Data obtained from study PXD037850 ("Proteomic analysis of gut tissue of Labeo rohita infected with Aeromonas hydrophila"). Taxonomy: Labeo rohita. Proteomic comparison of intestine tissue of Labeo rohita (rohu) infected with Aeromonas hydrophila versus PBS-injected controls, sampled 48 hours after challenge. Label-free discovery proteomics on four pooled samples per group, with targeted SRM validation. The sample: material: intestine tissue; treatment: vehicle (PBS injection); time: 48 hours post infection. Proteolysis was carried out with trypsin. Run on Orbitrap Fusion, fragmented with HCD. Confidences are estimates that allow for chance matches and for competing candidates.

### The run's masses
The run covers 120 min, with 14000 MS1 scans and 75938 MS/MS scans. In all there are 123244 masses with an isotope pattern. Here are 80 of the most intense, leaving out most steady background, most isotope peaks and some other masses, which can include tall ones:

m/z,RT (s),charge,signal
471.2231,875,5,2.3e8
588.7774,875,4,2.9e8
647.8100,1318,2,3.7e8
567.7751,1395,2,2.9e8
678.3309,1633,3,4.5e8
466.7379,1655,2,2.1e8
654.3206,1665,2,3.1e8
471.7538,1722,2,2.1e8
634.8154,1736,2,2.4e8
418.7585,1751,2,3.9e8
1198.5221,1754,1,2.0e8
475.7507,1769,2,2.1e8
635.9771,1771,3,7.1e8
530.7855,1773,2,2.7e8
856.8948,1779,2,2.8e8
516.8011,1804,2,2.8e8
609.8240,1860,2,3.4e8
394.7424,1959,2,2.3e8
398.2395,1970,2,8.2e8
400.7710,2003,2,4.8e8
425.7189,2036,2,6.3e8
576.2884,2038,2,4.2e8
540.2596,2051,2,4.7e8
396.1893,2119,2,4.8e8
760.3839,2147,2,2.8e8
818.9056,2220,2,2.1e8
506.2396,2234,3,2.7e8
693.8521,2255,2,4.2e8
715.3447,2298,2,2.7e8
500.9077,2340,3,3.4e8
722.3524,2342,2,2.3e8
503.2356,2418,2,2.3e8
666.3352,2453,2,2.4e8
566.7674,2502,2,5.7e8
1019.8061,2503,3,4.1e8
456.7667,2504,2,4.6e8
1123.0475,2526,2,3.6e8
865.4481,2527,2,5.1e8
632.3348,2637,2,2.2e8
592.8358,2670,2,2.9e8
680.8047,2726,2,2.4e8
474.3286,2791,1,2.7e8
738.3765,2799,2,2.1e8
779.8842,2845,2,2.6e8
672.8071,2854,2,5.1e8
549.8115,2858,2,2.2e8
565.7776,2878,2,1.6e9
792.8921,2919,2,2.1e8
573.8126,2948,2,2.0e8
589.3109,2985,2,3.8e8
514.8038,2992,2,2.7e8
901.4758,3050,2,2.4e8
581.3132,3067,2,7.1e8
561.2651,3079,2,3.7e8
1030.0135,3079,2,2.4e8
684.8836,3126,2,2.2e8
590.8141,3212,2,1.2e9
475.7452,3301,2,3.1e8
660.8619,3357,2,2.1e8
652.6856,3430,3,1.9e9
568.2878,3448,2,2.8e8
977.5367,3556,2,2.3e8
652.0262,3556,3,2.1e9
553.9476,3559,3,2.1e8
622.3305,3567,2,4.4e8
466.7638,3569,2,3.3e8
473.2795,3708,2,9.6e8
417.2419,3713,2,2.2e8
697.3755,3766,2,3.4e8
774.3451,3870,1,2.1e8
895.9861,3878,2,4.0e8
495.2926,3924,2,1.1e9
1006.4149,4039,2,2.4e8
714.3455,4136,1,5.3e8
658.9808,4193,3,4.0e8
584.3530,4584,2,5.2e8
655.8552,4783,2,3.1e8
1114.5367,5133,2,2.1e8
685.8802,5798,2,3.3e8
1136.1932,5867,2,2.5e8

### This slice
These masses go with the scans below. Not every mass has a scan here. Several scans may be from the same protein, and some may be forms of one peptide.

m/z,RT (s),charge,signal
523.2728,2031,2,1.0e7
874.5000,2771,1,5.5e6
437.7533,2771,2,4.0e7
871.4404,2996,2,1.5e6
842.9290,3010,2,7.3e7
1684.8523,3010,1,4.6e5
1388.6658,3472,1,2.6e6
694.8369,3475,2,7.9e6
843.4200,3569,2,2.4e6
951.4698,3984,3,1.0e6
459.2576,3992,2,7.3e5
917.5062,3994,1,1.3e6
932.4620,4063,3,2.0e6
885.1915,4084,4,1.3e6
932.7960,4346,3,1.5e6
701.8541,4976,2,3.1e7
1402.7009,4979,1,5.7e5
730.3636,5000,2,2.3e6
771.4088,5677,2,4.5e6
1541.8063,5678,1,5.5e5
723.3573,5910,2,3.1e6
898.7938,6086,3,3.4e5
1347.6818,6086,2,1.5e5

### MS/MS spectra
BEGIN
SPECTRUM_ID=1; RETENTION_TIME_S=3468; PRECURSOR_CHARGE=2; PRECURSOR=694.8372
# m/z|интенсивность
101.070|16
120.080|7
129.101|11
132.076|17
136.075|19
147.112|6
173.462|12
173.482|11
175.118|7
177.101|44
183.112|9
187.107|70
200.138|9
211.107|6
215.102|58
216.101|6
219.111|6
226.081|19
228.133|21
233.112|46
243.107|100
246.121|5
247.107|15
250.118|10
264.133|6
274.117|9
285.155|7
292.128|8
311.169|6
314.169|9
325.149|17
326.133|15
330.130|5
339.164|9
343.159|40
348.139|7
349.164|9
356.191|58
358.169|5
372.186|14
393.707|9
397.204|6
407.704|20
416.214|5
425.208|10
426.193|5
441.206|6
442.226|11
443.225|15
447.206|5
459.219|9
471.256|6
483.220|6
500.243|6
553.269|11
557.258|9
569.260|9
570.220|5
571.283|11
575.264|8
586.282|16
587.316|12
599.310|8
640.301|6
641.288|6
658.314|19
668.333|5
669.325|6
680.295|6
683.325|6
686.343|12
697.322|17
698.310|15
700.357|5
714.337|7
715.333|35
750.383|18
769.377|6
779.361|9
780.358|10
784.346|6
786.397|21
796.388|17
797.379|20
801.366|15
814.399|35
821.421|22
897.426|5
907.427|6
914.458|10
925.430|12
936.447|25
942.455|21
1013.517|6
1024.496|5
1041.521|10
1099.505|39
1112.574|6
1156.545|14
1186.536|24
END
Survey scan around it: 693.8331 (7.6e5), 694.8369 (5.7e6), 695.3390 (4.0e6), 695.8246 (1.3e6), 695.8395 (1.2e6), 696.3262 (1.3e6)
What each peak is:
233.112  y2 +VD
348.139  y3 +D
447.206  y4 +V
575.264  y5 +Q
243.107  b2 +NQ
356.191  b3 +I
443.225  b4 +S
571.283  b5 +Q
658.314  b6 +S
715.333  b7 +G
814.399  b8 +V
942.455  b9 +Q
1041.521  b10 +V
1156.545  b11 +D
215.102  y2-H2O
330.130  y3-H2O
557.258  y5-H2O
801.366  y8-NH3
226.081  b2-NH3
339.164  b3-NH3
425.208  b4-H2O
426.193  b4-NH3
553.269  b5-H2O
640.301  b6-H2O
641.288  b6-NH3
697.322  b7-H2O
698.310  b7-NH3
796.388  b8-H2O
797.379  b8-NH3
925.430  b9-NH3
1024.496  b10-NH3
914.458  a9
200.138  internal-VQ-CO
228.133  internal-VQ
285.155  internal-GVQ
314.169  internal-VDV
343.159  internal-QVD
372.186  internal-QSGV
416.214  internal-ISQS
442.226  internal-VQVD
101.070  immonium Q
Peptide call: NQISQSGVQVDVD - 0.99
Source protein: Type I cytoskeletal 18 (ROHU_030168, A0A498L7I0)

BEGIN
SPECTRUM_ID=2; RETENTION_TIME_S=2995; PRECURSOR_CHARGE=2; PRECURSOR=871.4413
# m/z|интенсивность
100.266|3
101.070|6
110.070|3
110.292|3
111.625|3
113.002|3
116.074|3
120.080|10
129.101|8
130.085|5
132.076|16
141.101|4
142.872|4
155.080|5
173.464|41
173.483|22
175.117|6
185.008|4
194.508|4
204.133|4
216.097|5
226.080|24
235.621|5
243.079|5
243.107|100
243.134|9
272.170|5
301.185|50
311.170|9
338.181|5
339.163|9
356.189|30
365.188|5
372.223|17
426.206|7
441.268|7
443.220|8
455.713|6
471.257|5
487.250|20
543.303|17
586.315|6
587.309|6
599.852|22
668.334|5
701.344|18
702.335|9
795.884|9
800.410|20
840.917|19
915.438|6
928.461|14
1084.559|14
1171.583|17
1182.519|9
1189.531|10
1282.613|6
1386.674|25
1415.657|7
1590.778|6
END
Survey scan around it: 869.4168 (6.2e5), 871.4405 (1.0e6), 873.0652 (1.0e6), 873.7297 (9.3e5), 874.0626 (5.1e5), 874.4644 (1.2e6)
What each peak is: no ion series assigned
Peptide call: no reliable match

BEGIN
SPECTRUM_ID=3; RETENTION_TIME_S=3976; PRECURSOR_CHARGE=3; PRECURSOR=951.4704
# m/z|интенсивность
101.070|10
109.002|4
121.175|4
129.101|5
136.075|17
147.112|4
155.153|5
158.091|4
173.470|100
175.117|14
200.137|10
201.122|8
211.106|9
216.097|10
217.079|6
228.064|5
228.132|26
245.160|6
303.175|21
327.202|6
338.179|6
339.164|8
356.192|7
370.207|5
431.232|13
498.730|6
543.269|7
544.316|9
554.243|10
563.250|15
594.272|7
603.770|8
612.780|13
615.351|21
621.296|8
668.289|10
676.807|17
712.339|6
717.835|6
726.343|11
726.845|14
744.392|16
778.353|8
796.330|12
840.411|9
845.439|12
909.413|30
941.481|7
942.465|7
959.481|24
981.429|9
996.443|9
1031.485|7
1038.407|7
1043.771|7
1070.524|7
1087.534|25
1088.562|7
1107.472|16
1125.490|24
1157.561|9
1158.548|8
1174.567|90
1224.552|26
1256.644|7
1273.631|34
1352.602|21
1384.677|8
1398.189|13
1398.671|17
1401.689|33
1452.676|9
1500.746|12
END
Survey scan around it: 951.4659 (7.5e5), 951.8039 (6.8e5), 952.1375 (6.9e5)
What each peak is:
175.117  y1 +R
303.175  y3 +GA
431.232  y4 +Q
544.316  y5 +L
615.351  y6 +A
744.392  y7 +E
845.439  y8 +T
959.481  y9 +N
1087.534  y10 +Q
1174.567  y11 +S
1273.631  y12 +V
1401.689  y13 +Q
796.330  b6
909.413  b7 +I
996.443  b8 +S
498.730  b8^2+
1125.490  b9 +E
563.250  b9^2+
1224.552  b10 +V
612.780  b10^2+
1352.602  b11 +Q
676.807  b11^2+
726.343  b12^2+ +V
158.091  y1-NH3
942.465  y9-NH3
1384.677  y13-NH3
1107.472  b9-H2O
554.243  b9-H2O^2+
603.770  b10-H2O^2+
668.289  b11-NH3^2+
717.835  b12-NH3^2+
200.137  internal-VQ-CO
201.122  internal-IS
216.097  internal-SQ
217.079  internal-ES
228.132  internal-VQ
327.202  internal-VQV
356.192  internal-QVQ
370.207  internal-ALQG
101.070  immonium Q
726.845  b12^2+ iso1
Peptide call: AWH(cam)ESQISEVQVQVSQNTEALQGAR - 0.35; else (cam)-AWHESQISEVQVQVSQNTEALQGAR - 0.25; else AWHE(cam)SQISEVQVQVSQNTEALQGAR - 0.05
Same sequence; the site is what is uncertain.
Source protein: Type I cytoskeletal 18 (ROHU_030168, A0A498L7I0), if the peptide is right

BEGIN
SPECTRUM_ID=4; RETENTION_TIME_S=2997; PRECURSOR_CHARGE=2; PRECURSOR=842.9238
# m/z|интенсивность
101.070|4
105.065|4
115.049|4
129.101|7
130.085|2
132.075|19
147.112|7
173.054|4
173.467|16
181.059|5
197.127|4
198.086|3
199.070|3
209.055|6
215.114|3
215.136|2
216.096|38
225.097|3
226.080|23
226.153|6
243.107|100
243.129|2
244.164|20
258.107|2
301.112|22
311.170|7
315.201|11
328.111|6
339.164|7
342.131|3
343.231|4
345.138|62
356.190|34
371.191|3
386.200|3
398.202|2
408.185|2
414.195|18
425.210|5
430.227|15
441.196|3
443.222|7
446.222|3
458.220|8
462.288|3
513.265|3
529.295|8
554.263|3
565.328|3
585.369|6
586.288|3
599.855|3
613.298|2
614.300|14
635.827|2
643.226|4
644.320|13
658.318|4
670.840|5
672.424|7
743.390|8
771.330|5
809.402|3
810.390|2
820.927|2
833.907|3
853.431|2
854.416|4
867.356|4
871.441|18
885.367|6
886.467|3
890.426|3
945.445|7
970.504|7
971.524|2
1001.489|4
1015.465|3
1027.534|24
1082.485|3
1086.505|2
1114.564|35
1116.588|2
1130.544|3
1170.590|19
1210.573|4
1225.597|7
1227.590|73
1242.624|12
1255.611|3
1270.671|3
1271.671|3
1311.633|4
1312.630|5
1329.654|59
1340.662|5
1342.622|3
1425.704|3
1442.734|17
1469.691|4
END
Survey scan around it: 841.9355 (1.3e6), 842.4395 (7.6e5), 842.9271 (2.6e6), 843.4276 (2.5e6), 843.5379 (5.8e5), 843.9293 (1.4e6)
Relative to scan 1, this peptide measures about 296.17 Da heavier. Recurring here: scan 1's b2, b3 and b4. Shifted by that mass: scan 1's y2 to 529.295 (y5 here), y3 to 644.320 (y6 here), y4 to 743.390 (y7 here), y5 to 871.441 (y8 here).
What each peak is:
147.112  y1 +K
244.164  y2 +P
315.201  y3 +A
430.227  y4 +D
529.295  y5 +V
644.320  y6 +D
743.390  y7 +V
871.441  y8 +Q
970.504  y9 +V
1027.534  y10 +G
1114.564  y11 +S
1242.624  y12 +Q
1329.654  y13 +S
1442.734  y14 +I
243.107  b2 +NQ
356.190  b3 +I
443.222  b4 +S
1255.611  b12
129.101  y1-H2O
130.085  y1-NH3
226.153  y2-H2O
853.431  y8-H2O
854.416  y8-NH3
1225.597  y12-NH3
613.298  y12-NH3^2+
1311.633  y13-H2O
1312.630  y13-NH3
1425.704  y14-NH3
225.097  b2-H2O
226.080  b2-NH3
339.164  b3-NH3
425.210  b4-H2O
215.114  a2
101.070  immonium Q
Peptide call: NQISQSGVQVDVDAPK - 0.90
Source protein: Type I cytoskeletal 18 (ROHU_030168, A0A498L7I0)
Looks chimeric with: SQEIPEDWDKNPVK, 2+, precursor 842.91. Ions: b2 216.096, y3 343.231, b3 345.138, b4 458.220, y5 585.369, y7 886.467, y9 1130.544, y10 1227.590

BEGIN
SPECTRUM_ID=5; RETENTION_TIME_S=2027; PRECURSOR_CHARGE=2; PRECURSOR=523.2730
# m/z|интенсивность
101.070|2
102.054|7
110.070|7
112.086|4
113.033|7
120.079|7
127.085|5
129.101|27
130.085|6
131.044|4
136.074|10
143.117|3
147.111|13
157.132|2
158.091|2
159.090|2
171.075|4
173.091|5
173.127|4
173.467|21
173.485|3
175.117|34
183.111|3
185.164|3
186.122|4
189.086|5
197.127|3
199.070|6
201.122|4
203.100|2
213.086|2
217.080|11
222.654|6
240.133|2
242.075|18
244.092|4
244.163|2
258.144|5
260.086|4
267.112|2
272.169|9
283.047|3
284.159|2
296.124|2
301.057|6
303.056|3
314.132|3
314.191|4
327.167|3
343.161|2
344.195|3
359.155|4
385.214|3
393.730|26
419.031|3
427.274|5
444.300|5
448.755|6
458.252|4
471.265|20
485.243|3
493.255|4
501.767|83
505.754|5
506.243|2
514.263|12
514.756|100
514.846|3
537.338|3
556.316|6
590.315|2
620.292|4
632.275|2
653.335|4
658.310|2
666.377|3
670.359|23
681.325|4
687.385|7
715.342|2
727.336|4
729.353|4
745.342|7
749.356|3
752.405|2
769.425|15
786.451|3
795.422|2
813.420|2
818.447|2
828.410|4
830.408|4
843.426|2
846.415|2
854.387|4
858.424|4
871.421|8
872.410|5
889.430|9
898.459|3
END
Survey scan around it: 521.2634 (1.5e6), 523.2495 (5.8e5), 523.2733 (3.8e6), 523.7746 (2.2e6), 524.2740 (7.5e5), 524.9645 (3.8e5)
What each peak is:
175.117  y1 +R
444.300  y3 +LR
687.385  y5 +NE
344.195  y5^2+
786.451  y6 +V
393.730  y6^2+
458.252  y7^2+ +E
131.044  b1 +(carb)-S
260.086  b2 +E
359.155  b3 +V
871.421  b7
158.091  y1-NH3
314.191  y2-NH3
427.274  y3-NH3
556.316  y4-NH3
670.359  y5-NH3
769.425  y6-NH3
385.214  y6-NH3^2+
898.459  y7-NH3
242.075  b2-H2O
854.387  b7-NH3
843.426  a7
514.263  p-H2O^2+
514.756  p-NH3^2+
343.161  internal-EVN
102.054  immonium E
112.086  immonium R-NH3
Peptide call: (carb)-SEVNELRR - 0.90
Source protein: Type I cytoskeletal 18 (ROHU_030168, A0A498L7I0)

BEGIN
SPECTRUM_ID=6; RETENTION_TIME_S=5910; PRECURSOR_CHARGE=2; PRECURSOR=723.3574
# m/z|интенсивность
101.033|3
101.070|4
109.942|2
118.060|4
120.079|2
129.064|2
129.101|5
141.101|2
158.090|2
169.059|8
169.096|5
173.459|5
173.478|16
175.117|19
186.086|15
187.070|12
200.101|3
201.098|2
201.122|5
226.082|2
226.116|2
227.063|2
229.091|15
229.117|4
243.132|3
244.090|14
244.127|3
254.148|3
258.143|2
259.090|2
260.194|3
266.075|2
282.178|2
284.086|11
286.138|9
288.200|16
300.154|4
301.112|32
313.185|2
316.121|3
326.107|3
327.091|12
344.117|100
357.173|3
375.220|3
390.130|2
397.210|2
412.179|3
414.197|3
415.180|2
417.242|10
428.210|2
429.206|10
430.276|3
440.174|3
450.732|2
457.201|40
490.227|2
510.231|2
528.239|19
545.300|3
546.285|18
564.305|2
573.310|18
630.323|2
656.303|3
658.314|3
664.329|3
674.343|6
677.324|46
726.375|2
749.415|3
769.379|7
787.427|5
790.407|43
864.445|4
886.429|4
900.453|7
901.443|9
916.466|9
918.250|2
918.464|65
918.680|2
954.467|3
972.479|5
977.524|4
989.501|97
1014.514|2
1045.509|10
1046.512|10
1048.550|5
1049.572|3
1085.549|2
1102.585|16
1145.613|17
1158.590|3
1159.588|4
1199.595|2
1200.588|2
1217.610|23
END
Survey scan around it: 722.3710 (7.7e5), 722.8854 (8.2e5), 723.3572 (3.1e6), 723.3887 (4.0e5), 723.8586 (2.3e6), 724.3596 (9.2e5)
What each peak is:
175.117  y1 +R
288.200  y2 +I
417.242  y3 +E
546.285  y4 +E
677.324  y5 +M
790.407  y6 +I
918.464  y7 +Q
989.501  y8 +A
1102.585  y9 +L
1217.610  y10 +D
101.033  b1 +(carb)-G
229.091  b2 +Q
344.117  b3 +D
457.201  b4 +L
528.239  b5 +A
769.379  b7 +QI
158.090  y1-NH3
900.453  y7-H2O
901.443  y7-NH3
450.732  y7-H2O^2+
972.479  y8-NH3
1085.549  y9-NH3
1199.595  y10-H2O
1200.588  y10-NH3
664.329  y11-H2O^2+
326.107  b3-H2O
327.091  b3-NH3
440.174  b4-NH3
510.231  b5-H2O
201.098  a2
316.121  a3
429.206  a4
200.101  internal-AQ
201.122  internal-DL-CO
229.117  internal-DL
243.132  internal-EI
244.090  internal-QD
259.090  internal-EE
300.154  internal-DLA
313.185  internal-LAQ
357.173  internal-QDL
390.130  internal-MEE
428.210  internal-QDLA
101.070  immonium Q
Peptide call: (carb)-GQDLAQIMEEIR - 0.85
Source protein: Type I cytoskeletal 18 (ROHU_030168, A0A498L7I0)

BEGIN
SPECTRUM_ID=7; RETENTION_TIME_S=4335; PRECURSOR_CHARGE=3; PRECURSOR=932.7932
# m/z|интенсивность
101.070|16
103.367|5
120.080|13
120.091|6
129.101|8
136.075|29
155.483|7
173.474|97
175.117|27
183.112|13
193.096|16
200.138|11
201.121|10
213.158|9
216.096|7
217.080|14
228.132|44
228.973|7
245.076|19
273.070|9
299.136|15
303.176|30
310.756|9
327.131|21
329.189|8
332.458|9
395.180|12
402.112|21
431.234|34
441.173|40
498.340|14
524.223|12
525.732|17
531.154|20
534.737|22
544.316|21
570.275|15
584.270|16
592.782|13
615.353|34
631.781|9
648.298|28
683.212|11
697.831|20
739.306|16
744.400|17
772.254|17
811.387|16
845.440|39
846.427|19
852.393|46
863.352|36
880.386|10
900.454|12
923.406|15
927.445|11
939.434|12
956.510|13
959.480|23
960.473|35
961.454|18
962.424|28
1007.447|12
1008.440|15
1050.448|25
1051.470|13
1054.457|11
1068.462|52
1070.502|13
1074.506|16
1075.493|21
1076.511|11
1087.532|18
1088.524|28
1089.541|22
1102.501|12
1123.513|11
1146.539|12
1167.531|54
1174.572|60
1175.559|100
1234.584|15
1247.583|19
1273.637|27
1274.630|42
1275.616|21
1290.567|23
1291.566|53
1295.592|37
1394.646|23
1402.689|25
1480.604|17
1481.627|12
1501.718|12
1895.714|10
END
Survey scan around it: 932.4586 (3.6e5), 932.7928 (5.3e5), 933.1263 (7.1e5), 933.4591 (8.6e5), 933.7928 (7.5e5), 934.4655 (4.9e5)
What each peak is:
175.117  y1 +R
303.176  y3 +GA
431.234  y4 +Q
544.316  y5 +L
615.353  y6 +A
744.400  y7 +E
845.440  y8 +T
960.473  y9 +N(deam)
1088.524  y10 +Q
1175.559  y11 +S
1274.630  y12 +V
1402.689  y13 +Q
395.180  b3 +AWH
524.223  b4 +E
739.306  b6 +SQ
852.393  b7 +I
939.434  b8 +S
1068.462  b9 +E
534.737  b9^2+
1167.531  b10 +V
584.270  b10^2+
1295.592  b11 +Q
648.298  b11^2+
1394.646  b12 +V
697.831  b12^2+
811.387  b14^2+ +QV
1247.583  b22^2+
1070.502  y10-H2O
1050.448  b9-H2O
525.732  b9-H2O^2+
1174.572  b21-H2O^2+
183.112  internal-IS-H2O
200.138  internal-VQ-CO
201.121  internal-IS
216.096  internal-SQ
217.080  internal-ES
228.132  internal-VQ
101.070  immonium Q
Peptide call: AWHESQISEVQVQVSQN(deam)TEALQGAR - 0.85; else AWHESQISEVQVQVSQ(deam)NTEALQGAR - 0.05
Same sequence; the site is what is uncertain.
Source protein: Type I cytoskeletal 18 (ROHU_030168, A0A498L7I0)

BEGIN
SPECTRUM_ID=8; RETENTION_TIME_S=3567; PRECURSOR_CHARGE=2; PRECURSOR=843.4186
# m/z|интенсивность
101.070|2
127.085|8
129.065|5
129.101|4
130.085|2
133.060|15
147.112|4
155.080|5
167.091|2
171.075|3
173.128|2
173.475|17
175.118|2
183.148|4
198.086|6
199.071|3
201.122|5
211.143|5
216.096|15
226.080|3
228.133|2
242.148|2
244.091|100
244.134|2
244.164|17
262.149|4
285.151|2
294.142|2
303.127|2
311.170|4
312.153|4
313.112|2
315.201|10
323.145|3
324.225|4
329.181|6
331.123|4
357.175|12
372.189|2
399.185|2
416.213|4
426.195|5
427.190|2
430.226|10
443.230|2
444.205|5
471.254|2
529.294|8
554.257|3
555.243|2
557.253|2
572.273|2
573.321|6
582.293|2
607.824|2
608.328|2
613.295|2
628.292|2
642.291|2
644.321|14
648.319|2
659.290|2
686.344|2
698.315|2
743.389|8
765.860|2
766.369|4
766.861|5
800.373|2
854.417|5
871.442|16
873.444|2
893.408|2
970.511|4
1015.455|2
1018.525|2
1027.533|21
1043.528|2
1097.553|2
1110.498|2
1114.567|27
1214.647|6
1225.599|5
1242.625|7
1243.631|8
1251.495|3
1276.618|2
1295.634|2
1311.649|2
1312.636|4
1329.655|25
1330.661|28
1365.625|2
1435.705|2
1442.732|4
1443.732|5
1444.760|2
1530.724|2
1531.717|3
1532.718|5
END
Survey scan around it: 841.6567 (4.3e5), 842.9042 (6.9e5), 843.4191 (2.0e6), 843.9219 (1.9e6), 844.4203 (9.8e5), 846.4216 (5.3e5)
Relative to scan 4, the neutral mass is about 0.99 Da heavier. Recurring here: that scan's y7, y8, y9, y10, y11, y12, y13 and y14. Shifted by that mass: that scan's b2 to 244.091, b3 to 357.175, b4 to 444.205.
What each peak is:
147.112  y1 +K
244.164  y2 +P
315.201  y3 +A
430.226  y4 +D
529.294  y5 +V
644.321  y6 +D
743.389  y7 +V
871.442  y8 +Q
970.511  y9 +V
1027.533  y10 +G
1114.567  y11 +S
1242.625  y12 +Q
1329.655  y13 +S
1442.732  y14 +I
244.091  b2 +N(deam)Q
357.175  b3 +I
444.205  b4 +S
659.290  b6 +QS
129.101  y1-H2O
130.085  y1-NH3
854.417  y8-NH3
1225.599  y12-NH3
1311.649  y13-H2O
1312.636  y13-NH3
226.080  b2-H2O
426.195  b4-H2O
554.257  b5-H2O
555.243  b5-NH3
216.096  a2
329.181  a3
416.213  a4
173.128  internal-IS-CO
201.122  internal-IS
228.133  internal-VQ
242.148  internal-QI
285.151  internal-GVQ
303.127  internal-SQS
101.070  immonium Q
1243.631  y12 iso1
1330.661  y13 iso1
1443.732  y14 iso1
Peptide call: N(deam)QISQSGVQVDVDAPK - 0.90; else NQ(deam)ISQSGVQVDVDAPK - 0.05
Same sequence; the site is what is uncertain.
Source protein: Type I cytoskeletal 18 (ROHU_030168, A0A498L7I0)

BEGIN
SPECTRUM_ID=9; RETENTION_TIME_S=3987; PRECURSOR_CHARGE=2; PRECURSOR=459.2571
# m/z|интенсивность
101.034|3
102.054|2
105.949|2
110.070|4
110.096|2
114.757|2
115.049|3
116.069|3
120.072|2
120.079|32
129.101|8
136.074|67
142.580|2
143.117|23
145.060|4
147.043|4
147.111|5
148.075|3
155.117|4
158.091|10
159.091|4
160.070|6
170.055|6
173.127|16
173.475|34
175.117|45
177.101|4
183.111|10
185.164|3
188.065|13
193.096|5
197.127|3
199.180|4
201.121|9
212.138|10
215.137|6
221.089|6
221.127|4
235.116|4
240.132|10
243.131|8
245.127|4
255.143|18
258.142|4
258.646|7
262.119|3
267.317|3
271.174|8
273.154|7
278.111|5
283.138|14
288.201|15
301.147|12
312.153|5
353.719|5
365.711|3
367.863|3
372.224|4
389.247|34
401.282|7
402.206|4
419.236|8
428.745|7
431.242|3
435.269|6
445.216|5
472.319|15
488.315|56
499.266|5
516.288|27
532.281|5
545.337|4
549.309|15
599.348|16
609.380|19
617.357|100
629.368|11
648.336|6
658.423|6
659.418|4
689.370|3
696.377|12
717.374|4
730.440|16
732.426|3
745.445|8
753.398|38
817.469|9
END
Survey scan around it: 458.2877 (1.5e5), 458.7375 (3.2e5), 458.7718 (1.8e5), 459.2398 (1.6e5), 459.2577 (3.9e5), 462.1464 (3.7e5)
What each peak is:
175.117  y1 +R
288.201  y2 +L
389.247  y3 +T
488.315  y4 +V
617.357  y5 +E
730.440  y6 +L
817.469  y7 +S
101.034  b1 +(carb)-G
188.065  b2 +S
301.147  b3 +L
158.091  y1-NH3
271.174  y2-NH3
372.224  y3-NH3
599.348  y5-H2O
170.055  b2-H2O
283.138  b3-H2O
160.070  a2
273.154  a3
102.054  immonium E
Peptide call: (carb)-GSLEVTLR - 0.90
Source protein: Type I cytoskeletal 18 (ROHU_030168, A0A498L7I0)

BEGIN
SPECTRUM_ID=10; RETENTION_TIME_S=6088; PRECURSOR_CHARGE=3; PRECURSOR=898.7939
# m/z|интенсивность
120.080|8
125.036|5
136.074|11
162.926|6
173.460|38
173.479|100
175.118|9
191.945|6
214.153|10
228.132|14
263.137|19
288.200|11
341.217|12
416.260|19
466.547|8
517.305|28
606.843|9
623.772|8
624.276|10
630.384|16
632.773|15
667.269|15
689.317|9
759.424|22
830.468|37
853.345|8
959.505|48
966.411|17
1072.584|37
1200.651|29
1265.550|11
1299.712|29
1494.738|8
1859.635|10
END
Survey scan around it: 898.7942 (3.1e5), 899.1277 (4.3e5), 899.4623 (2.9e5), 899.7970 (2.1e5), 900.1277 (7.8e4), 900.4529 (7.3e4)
What each peak is:
175.118  y1 +R
288.200  y2 +L
416.260  y3 +Q
517.305  y4 +T
630.384  y5 +L
759.424  y6 +E
830.468  y7 +A
959.505  y8 +E
1072.584  y9 +L
1200.651  y10 +Q
1299.712  y11 +V
667.269  b5
853.345  b7 +EG
966.411  b8 +L
1494.738  b13
1265.550  b11-NH3
228.132  internal-LN
341.217  internal-IVQ
136.074  immonium Y
Peptide call: YNM(ox)EIEGLNTTIVQLEAELTQLR - 0.99
Source protein: Type I cytoskeletal 18 (ROHU_030168, A0A498L7I0)

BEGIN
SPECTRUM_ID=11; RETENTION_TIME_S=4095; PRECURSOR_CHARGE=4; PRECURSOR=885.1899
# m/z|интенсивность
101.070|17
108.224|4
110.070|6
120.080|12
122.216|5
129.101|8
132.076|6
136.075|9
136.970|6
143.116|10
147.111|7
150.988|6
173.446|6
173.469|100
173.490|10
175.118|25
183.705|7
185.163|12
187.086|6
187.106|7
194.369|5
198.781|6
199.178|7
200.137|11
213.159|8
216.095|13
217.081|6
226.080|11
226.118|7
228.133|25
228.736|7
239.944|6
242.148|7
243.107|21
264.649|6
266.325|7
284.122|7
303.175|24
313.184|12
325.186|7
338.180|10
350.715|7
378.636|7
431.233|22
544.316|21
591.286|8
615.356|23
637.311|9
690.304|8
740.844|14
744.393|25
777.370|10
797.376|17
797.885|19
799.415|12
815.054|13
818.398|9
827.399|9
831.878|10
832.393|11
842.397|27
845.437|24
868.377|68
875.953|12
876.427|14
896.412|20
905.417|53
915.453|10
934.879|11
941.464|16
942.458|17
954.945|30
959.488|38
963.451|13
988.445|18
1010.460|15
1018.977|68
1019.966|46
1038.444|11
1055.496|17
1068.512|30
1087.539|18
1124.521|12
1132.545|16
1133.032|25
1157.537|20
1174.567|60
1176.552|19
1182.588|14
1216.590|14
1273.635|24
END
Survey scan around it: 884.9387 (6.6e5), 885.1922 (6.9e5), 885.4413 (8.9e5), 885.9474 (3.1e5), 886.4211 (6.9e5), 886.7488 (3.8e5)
What each peak is:
175.118  y1 +R
303.175  y3 +GA
431.233  y4 +Q
544.316  y5 +L
615.356  y6 +A
744.393  y7 +E
845.437  y8 +T
959.488  y9 +N
1087.539  y10 +Q
1174.567  y11 +S
1273.635  y12 +V
243.107  b2 +NQ
740.844  b12^2+
797.376  b13^2+ +I
905.417  b15^2+ +SE
954.945  b16^2+ +V
1018.977  b17^2+ +Q
1068.512  b18^2+ +V
1132.545  b19^2+ +Q
941.464  y9-H2O
942.458  y9-NH3
1157.537  y11-NH3
226.080  b2-NH3
831.878  b14-H2O^2+
832.393  b14-NH3^2+
896.412  b15-H2O^2+
1010.460  b17-NH3^2+
1216.590  b21-H2O^2+
187.106  internal-VS
200.137  internal-KA
216.095  internal-SQ
217.081  internal-ES
228.133  internal-VQ
242.148  internal-QI
313.184  internal-ALQ
101.070  immonium Q
110.070  immonium H
797.885  b13^2+ iso1
Peptide call: NQEELKAWHESQISEVQVQVSQNTEALQGAR picked at isotope +1 - 0.98
Source protein: Type I cytoskeletal 18 (ROHU_030168, A0A498L7I0)

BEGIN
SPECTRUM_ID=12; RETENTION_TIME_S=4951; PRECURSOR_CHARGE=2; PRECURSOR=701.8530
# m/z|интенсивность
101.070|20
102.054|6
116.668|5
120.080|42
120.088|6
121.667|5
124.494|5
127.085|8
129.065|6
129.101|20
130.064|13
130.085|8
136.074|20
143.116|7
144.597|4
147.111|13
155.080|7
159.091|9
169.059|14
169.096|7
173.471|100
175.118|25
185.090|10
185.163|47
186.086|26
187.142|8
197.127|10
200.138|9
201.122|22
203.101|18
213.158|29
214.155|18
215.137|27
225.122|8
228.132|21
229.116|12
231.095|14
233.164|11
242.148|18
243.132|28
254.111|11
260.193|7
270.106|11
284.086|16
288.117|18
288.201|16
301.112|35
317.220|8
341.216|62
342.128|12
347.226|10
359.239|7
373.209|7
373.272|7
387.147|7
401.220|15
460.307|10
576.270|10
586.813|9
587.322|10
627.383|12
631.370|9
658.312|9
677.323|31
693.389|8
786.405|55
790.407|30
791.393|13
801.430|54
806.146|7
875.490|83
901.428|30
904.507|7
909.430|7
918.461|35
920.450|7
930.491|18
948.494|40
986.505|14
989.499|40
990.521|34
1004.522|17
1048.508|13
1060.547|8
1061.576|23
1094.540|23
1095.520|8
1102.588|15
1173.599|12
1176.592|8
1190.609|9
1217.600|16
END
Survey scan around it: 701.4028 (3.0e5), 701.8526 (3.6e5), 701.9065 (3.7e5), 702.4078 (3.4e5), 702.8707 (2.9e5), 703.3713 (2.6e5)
Against scan 6, the neutral mass is about 43.01 Da lighter. The peaks in common include scan 6's y1, y2, y5, y6, y7, y8, y9 and y10. Shifted by that mass: scan 6's b2 to 186.086, b3 to 301.112.
What each peak is:
175.118  y1 +R
288.201  y2 +I
677.323  y5 +MEE
790.407  y6 +I
918.461  y7 +Q
989.499  y8 +A
1102.588  y9 +L
1217.600  y10 +D
186.086  b2 +GQ
301.112  b3 +D
169.059  b2-NH3
284.086  b3-NH3
101.070  immonium Q
102.054  immonium E
Peptide call: GQDLAQIMEEIR - 0.99
Source protein: Type I cytoskeletal 18 (ROHU_030168, A0A498L7I0)

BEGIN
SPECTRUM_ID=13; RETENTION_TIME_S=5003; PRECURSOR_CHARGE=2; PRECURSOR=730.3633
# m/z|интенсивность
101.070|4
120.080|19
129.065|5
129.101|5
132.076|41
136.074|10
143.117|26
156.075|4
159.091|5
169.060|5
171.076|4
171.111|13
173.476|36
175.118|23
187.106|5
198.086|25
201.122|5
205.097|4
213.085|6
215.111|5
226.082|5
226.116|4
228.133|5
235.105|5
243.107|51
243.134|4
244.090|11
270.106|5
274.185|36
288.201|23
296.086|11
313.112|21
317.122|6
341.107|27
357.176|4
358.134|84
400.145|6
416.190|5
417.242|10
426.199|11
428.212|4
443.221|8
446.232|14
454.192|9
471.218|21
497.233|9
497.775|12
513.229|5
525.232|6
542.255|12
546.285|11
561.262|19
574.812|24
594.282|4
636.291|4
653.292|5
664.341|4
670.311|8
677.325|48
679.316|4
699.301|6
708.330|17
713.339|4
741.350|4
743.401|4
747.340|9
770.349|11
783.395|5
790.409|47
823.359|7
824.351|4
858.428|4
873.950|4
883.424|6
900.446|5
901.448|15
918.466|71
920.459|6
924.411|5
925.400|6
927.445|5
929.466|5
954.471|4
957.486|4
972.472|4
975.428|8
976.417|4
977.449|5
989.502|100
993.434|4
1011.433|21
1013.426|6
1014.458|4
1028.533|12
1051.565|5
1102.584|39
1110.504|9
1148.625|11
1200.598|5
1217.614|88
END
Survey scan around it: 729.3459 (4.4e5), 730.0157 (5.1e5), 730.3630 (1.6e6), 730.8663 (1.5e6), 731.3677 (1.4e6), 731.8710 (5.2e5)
Relative to scan 12, this peptide measures about 57.02 Da heavier. Recurring here: scan 12's y1, y2, y5, y6, y7, y8, y9 and y10. Moved by the same mass: that scan's b2 to 243.107, b3 to 358.134.
What each peak is:
175.118  y1 +R
288.201  y2 +I
417.242  y3 +E
546.285  y4 +E
677.325  y5 +M
790.409  y6 +I
918.466  y7 +Q
989.502  y8 +A
1102.584  y9 +L
1217.614  y10 +D
243.107  b2 +(cam)-GQ
358.134  b3 +D
471.218  b4 +L
542.255  b5 +A
670.311  b6 +Q
783.395  b7 +I
972.472  y8-NH3
226.082  b2-NH3
341.107  b3-NH3
454.192  b4-NH3
525.232  b5-NH3
215.111  a2
443.221  a4
243.134  internal-EI
244.090  internal-QD
357.176  internal-QDL
428.212  internal-QDLA
101.070  immonium Q
Peptide call: (cam)-GQDLAQIMEEIR - 0.55
Source protein: Type I cytoskeletal 18 (ROHU_030168, A0A498L7I0), if the peptide is right

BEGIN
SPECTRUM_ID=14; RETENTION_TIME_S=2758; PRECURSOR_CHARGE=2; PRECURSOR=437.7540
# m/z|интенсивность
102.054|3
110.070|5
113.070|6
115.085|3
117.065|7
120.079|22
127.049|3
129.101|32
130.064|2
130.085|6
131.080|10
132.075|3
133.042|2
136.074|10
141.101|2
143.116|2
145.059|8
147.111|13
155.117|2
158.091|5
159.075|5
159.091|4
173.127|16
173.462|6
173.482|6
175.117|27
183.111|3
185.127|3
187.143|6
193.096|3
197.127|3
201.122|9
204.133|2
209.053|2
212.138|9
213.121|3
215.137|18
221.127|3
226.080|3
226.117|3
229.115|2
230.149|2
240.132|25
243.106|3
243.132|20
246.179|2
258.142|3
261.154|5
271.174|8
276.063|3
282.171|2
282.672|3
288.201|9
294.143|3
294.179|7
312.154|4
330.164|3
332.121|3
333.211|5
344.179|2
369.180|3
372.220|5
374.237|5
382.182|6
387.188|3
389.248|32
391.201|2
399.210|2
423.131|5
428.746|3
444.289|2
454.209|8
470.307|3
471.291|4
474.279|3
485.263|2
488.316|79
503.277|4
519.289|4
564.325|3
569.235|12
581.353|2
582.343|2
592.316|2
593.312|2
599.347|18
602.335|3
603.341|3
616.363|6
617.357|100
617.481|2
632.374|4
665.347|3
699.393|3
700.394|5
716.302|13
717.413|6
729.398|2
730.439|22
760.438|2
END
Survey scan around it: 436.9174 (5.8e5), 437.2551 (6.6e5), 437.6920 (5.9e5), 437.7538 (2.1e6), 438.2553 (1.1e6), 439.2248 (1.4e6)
Compared with scan 9, the neutral mass is about 43.01 Da lighter. The peaks in common include scan 9's y1, y2, y3, y4, y5 and y6. Moved by the same mass: that scan's b2 to 145.059, b3 to 258.142.
What each peak is:
175.117  y1 +R
288.201  y2 +L
389.248  y3 +T
488.316  y4 +V
617.357  y5 +E
730.439  y6 +L
145.059  b2 +GS
258.142  b3 +L
387.188  b4 +E
158.091  y1-NH3
271.174  y2-NH3
372.220  y3-NH3
470.307  y4-H2O
471.291  y4-NH3
599.347  y5-H2O
127.049  b2-H2O
240.132  b3-H2O
117.065  a2
230.149  a3
428.746  p-H2O^2+
173.127  internal-SL-CO
183.111  internal-SL-H2O
187.143  internal-TL-CO
197.127  internal-TL-H2O
201.122  internal-SL
215.137  internal-TL
229.115  internal-EV
243.132  internal-LE
312.154  internal-SLE-H2O
330.164  internal-SLE
102.054  immonium E
Peptide call: GSLEVTLR - 0.99
Source protein: Type I cytoskeletal 18 (ROHU_030168, A0A498L7I0)

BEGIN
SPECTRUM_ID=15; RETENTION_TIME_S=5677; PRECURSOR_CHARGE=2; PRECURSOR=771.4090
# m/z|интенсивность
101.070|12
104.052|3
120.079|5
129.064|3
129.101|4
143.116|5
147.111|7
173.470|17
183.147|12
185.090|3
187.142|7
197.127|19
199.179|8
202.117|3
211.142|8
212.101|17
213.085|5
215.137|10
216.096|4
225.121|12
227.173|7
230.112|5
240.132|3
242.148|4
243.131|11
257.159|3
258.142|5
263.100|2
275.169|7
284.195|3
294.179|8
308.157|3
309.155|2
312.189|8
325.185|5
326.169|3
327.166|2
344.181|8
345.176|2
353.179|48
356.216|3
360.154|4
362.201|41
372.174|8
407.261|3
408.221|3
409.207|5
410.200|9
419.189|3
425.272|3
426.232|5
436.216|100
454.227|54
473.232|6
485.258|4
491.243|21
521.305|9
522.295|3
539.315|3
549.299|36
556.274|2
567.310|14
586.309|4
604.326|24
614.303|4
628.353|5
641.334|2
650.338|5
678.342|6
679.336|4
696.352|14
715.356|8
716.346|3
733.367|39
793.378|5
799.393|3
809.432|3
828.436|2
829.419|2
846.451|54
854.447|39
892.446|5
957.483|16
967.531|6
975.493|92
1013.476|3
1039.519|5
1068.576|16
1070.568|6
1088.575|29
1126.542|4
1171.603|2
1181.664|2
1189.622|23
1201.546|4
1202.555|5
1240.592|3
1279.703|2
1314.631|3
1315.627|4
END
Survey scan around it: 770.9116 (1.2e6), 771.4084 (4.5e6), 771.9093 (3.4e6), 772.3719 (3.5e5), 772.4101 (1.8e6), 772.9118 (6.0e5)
What each peak is:
147.111  y1 +K
275.169  y2 +Q
362.201  y3 +S
491.243  y4 +E
604.326  y5 +L
733.367  y6 +E
846.451  y7 +I
975.493  y8 +E
1088.575  y9 +L
1189.622  y10 +T
225.121  b2 +(pyro)-QI
353.179  b3 +Q
454.227  b4 +T
567.310  b5 +L
696.352  b6 +E
809.432  b7 +I
129.101  y1-H2O
257.159  y2-H2O
258.142  y2-NH3
345.176  y3-NH3
473.232  y4-H2O
715.356  y6-H2O
716.346  y6-NH3
828.436  y7-H2O
829.419  y7-NH3
957.483  y8-H2O
1070.568  y9-H2O
1171.603  y10-H2O
650.338  y11-H2O^2+
436.216  b4-H2O
549.299  b5-H2O
678.342  b6-H2O
197.127  a2
325.185  a3
426.232  a4
539.315  a5
187.142  internal-TL-CO
202.117  internal-QT-CO
212.101  internal-QT-H2O
215.137  internal-TL
216.096  internal-SQ
230.112  internal-QT
242.148  internal-IQ
243.131  internal-LE
326.169  internal-TLE-H2O
344.181  internal-TLE
356.216  internal-LEI
372.174  internal-EIE
485.258  internal-LEIE
101.070  immonium Q
Peptide call: (pyro)-QIQTLEIELESQK - 0.99
Source protein: Type I cytoskeletal 18 (ROHU_030168, A0A498L7I0)

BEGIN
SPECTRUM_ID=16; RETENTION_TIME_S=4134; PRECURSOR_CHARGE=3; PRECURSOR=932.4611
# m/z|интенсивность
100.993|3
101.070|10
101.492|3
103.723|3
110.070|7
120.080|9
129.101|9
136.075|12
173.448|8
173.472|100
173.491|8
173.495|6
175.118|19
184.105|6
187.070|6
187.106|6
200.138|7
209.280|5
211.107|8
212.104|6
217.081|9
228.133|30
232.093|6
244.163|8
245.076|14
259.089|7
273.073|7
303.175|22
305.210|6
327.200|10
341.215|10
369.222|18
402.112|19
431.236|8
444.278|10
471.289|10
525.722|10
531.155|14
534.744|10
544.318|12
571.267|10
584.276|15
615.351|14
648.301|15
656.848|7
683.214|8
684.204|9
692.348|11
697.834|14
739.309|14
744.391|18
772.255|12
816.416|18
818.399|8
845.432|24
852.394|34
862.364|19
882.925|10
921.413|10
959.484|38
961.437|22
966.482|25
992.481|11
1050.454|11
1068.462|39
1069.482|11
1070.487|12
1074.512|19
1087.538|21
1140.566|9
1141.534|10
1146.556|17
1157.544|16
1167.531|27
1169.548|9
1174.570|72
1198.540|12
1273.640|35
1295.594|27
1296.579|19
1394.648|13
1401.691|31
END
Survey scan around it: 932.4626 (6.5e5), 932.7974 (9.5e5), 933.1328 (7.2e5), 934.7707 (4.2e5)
Compared with scan 7, the neutral mass is about 1.00 Da lighter. Recurring here: that scan's b12^2+, y1, y3, y4, y5, y6, y7 and y8. Moved by the same mass: that scan's y9 to 959.484, y10 to 1087.538, y11 to 1174.570, y12 to 1273.640, y13 to 1401.691.
What each peak is:
175.118  y1 +R
303.175  y3 +GA
431.236  y4 +Q
544.318  y5 +L
615.351  y6 +A
744.391  y7 +E
845.432  y8 +T
959.484  y9 +N
1087.538  y10 +Q
1174.570  y11 +S
1273.640  y12 +V
1401.691  y13 +Q
739.309  b6
852.394  b7 +I
1068.462  b9 +SE
534.744  b9^2+
1167.531  b10 +V
584.276  b10^2+
1295.594  b11 +Q
648.301  b11^2+
1394.648  b12 +V
697.834  b12^2+
1157.544  y11-NH3
692.348  y13-H2O^2+
921.413  b8-H2O
1050.454  b9-H2O
525.722  b9-H2O^2+
187.106  internal-VS
200.138  internal-VQ-CO
217.081  internal-ES
228.133  internal-VQ
327.200  internal-VQV
101.070  immonium Q
110.070  immonium H
Peptide call: AWHESQISEVQVQVSQNTEALQGAR - 0.99
Source protein: Type I cytoskeletal 18 (ROHU_030168, A0A498L7I0)

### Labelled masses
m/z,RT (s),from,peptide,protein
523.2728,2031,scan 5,(carb)-SEVNELRR,Type I cytoskeletal 18 (A0A498L7I0)
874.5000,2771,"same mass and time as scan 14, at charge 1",GSLEVTLR,Type I cytoskeletal 18 (A0A498L7I0)
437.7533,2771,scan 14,GSLEVTLR,Type I cytoskeletal 18 (A0A498L7I0)
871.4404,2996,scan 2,unknown,-
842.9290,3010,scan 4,NQISQSGVQVDVDAPK,Type I cytoskeletal 18 (A0A498L7I0)
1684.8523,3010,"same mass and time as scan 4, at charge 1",NQISQSGVQVDVDAPK,Type I cytoskeletal 18 (A0A498L7I0)
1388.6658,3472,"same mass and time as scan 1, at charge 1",NQISQSGVQVDVD,Type I cytoskeletal 18 (A0A498L7I0)
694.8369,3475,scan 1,NQISQSGVQVDVD,Type I cytoskeletal 18 (A0A498L7I0)
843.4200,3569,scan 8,N(deam)QISQSGVQVDVDAPK (site uncertain),Type I cytoskeletal 18 (A0A498L7I0)
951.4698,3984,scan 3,AWH(cam)ESQISEVQVQVSQNTEALQGAR (only a guess),"Type I cytoskeletal 18 (A0A498L7I0), if the peptide is right"
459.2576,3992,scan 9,(carb)-GSLEVTLR,Type I cytoskeletal 18 (A0A498L7I0)
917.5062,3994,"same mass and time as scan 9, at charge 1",(carb)-GSLEVTLR,Type I cytoskeletal 18 (A0A498L7I0)
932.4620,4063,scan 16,AWHESQISEVQVQVSQNTEALQGAR,Type I cytoskeletal 18 (A0A498L7I0)
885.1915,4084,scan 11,NQEELKAWHESQISEVQVQVSQNTEALQGAR picked at isotope +1,Type I cytoskeletal 18 (A0A498L7I0)
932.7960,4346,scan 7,AWHESQISEVQVQVSQN(deam)TEALQGAR (site uncertain),Type I cytoskeletal 18 (A0A498L7I0)
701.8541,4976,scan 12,GQDLAQIMEEIR,Type I cytoskeletal 18 (A0A498L7I0)
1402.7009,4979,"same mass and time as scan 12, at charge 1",GQDLAQIMEEIR,Type I cytoskeletal 18 (A0A498L7I0)
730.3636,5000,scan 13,(cam)-GQDLAQIMEEIR (uncertain),"Type I cytoskeletal 18 (A0A498L7I0), if the peptide is right"
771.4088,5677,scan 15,(pyro)-QIQTLEIELESQK,Type I cytoskeletal 18 (A0A498L7I0)
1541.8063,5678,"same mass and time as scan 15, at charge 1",(pyro)-QIQTLEIELESQK,Type I cytoskeletal 18 (A0A498L7I0)
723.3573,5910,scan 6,(carb)-GQDLAQIMEEIR,Type I cytoskeletal 18 (A0A498L7I0)
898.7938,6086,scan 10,YNM(ox)EIEGLNTTIVQLEAELTQLR,Type I cytoskeletal 18 (A0A498L7I0)
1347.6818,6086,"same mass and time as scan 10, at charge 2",YNM(ox)EIEGLNTTIVQLEAELTQLR,Type I cytoskeletal 18 (A0A498L7I0)

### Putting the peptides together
- Scans 1, 4, 5, 6, 7, 8, 9, 10, 11, 12, 14, 15 and 16: 9 peptides of Type I cytoskeletal 18 (ROHU_030168, A0A498L7I0). These scans cover residues 233-260, 270-321, 325-332 and 338-360 of its 434 residues. Scans 3 and 13 may belong here too.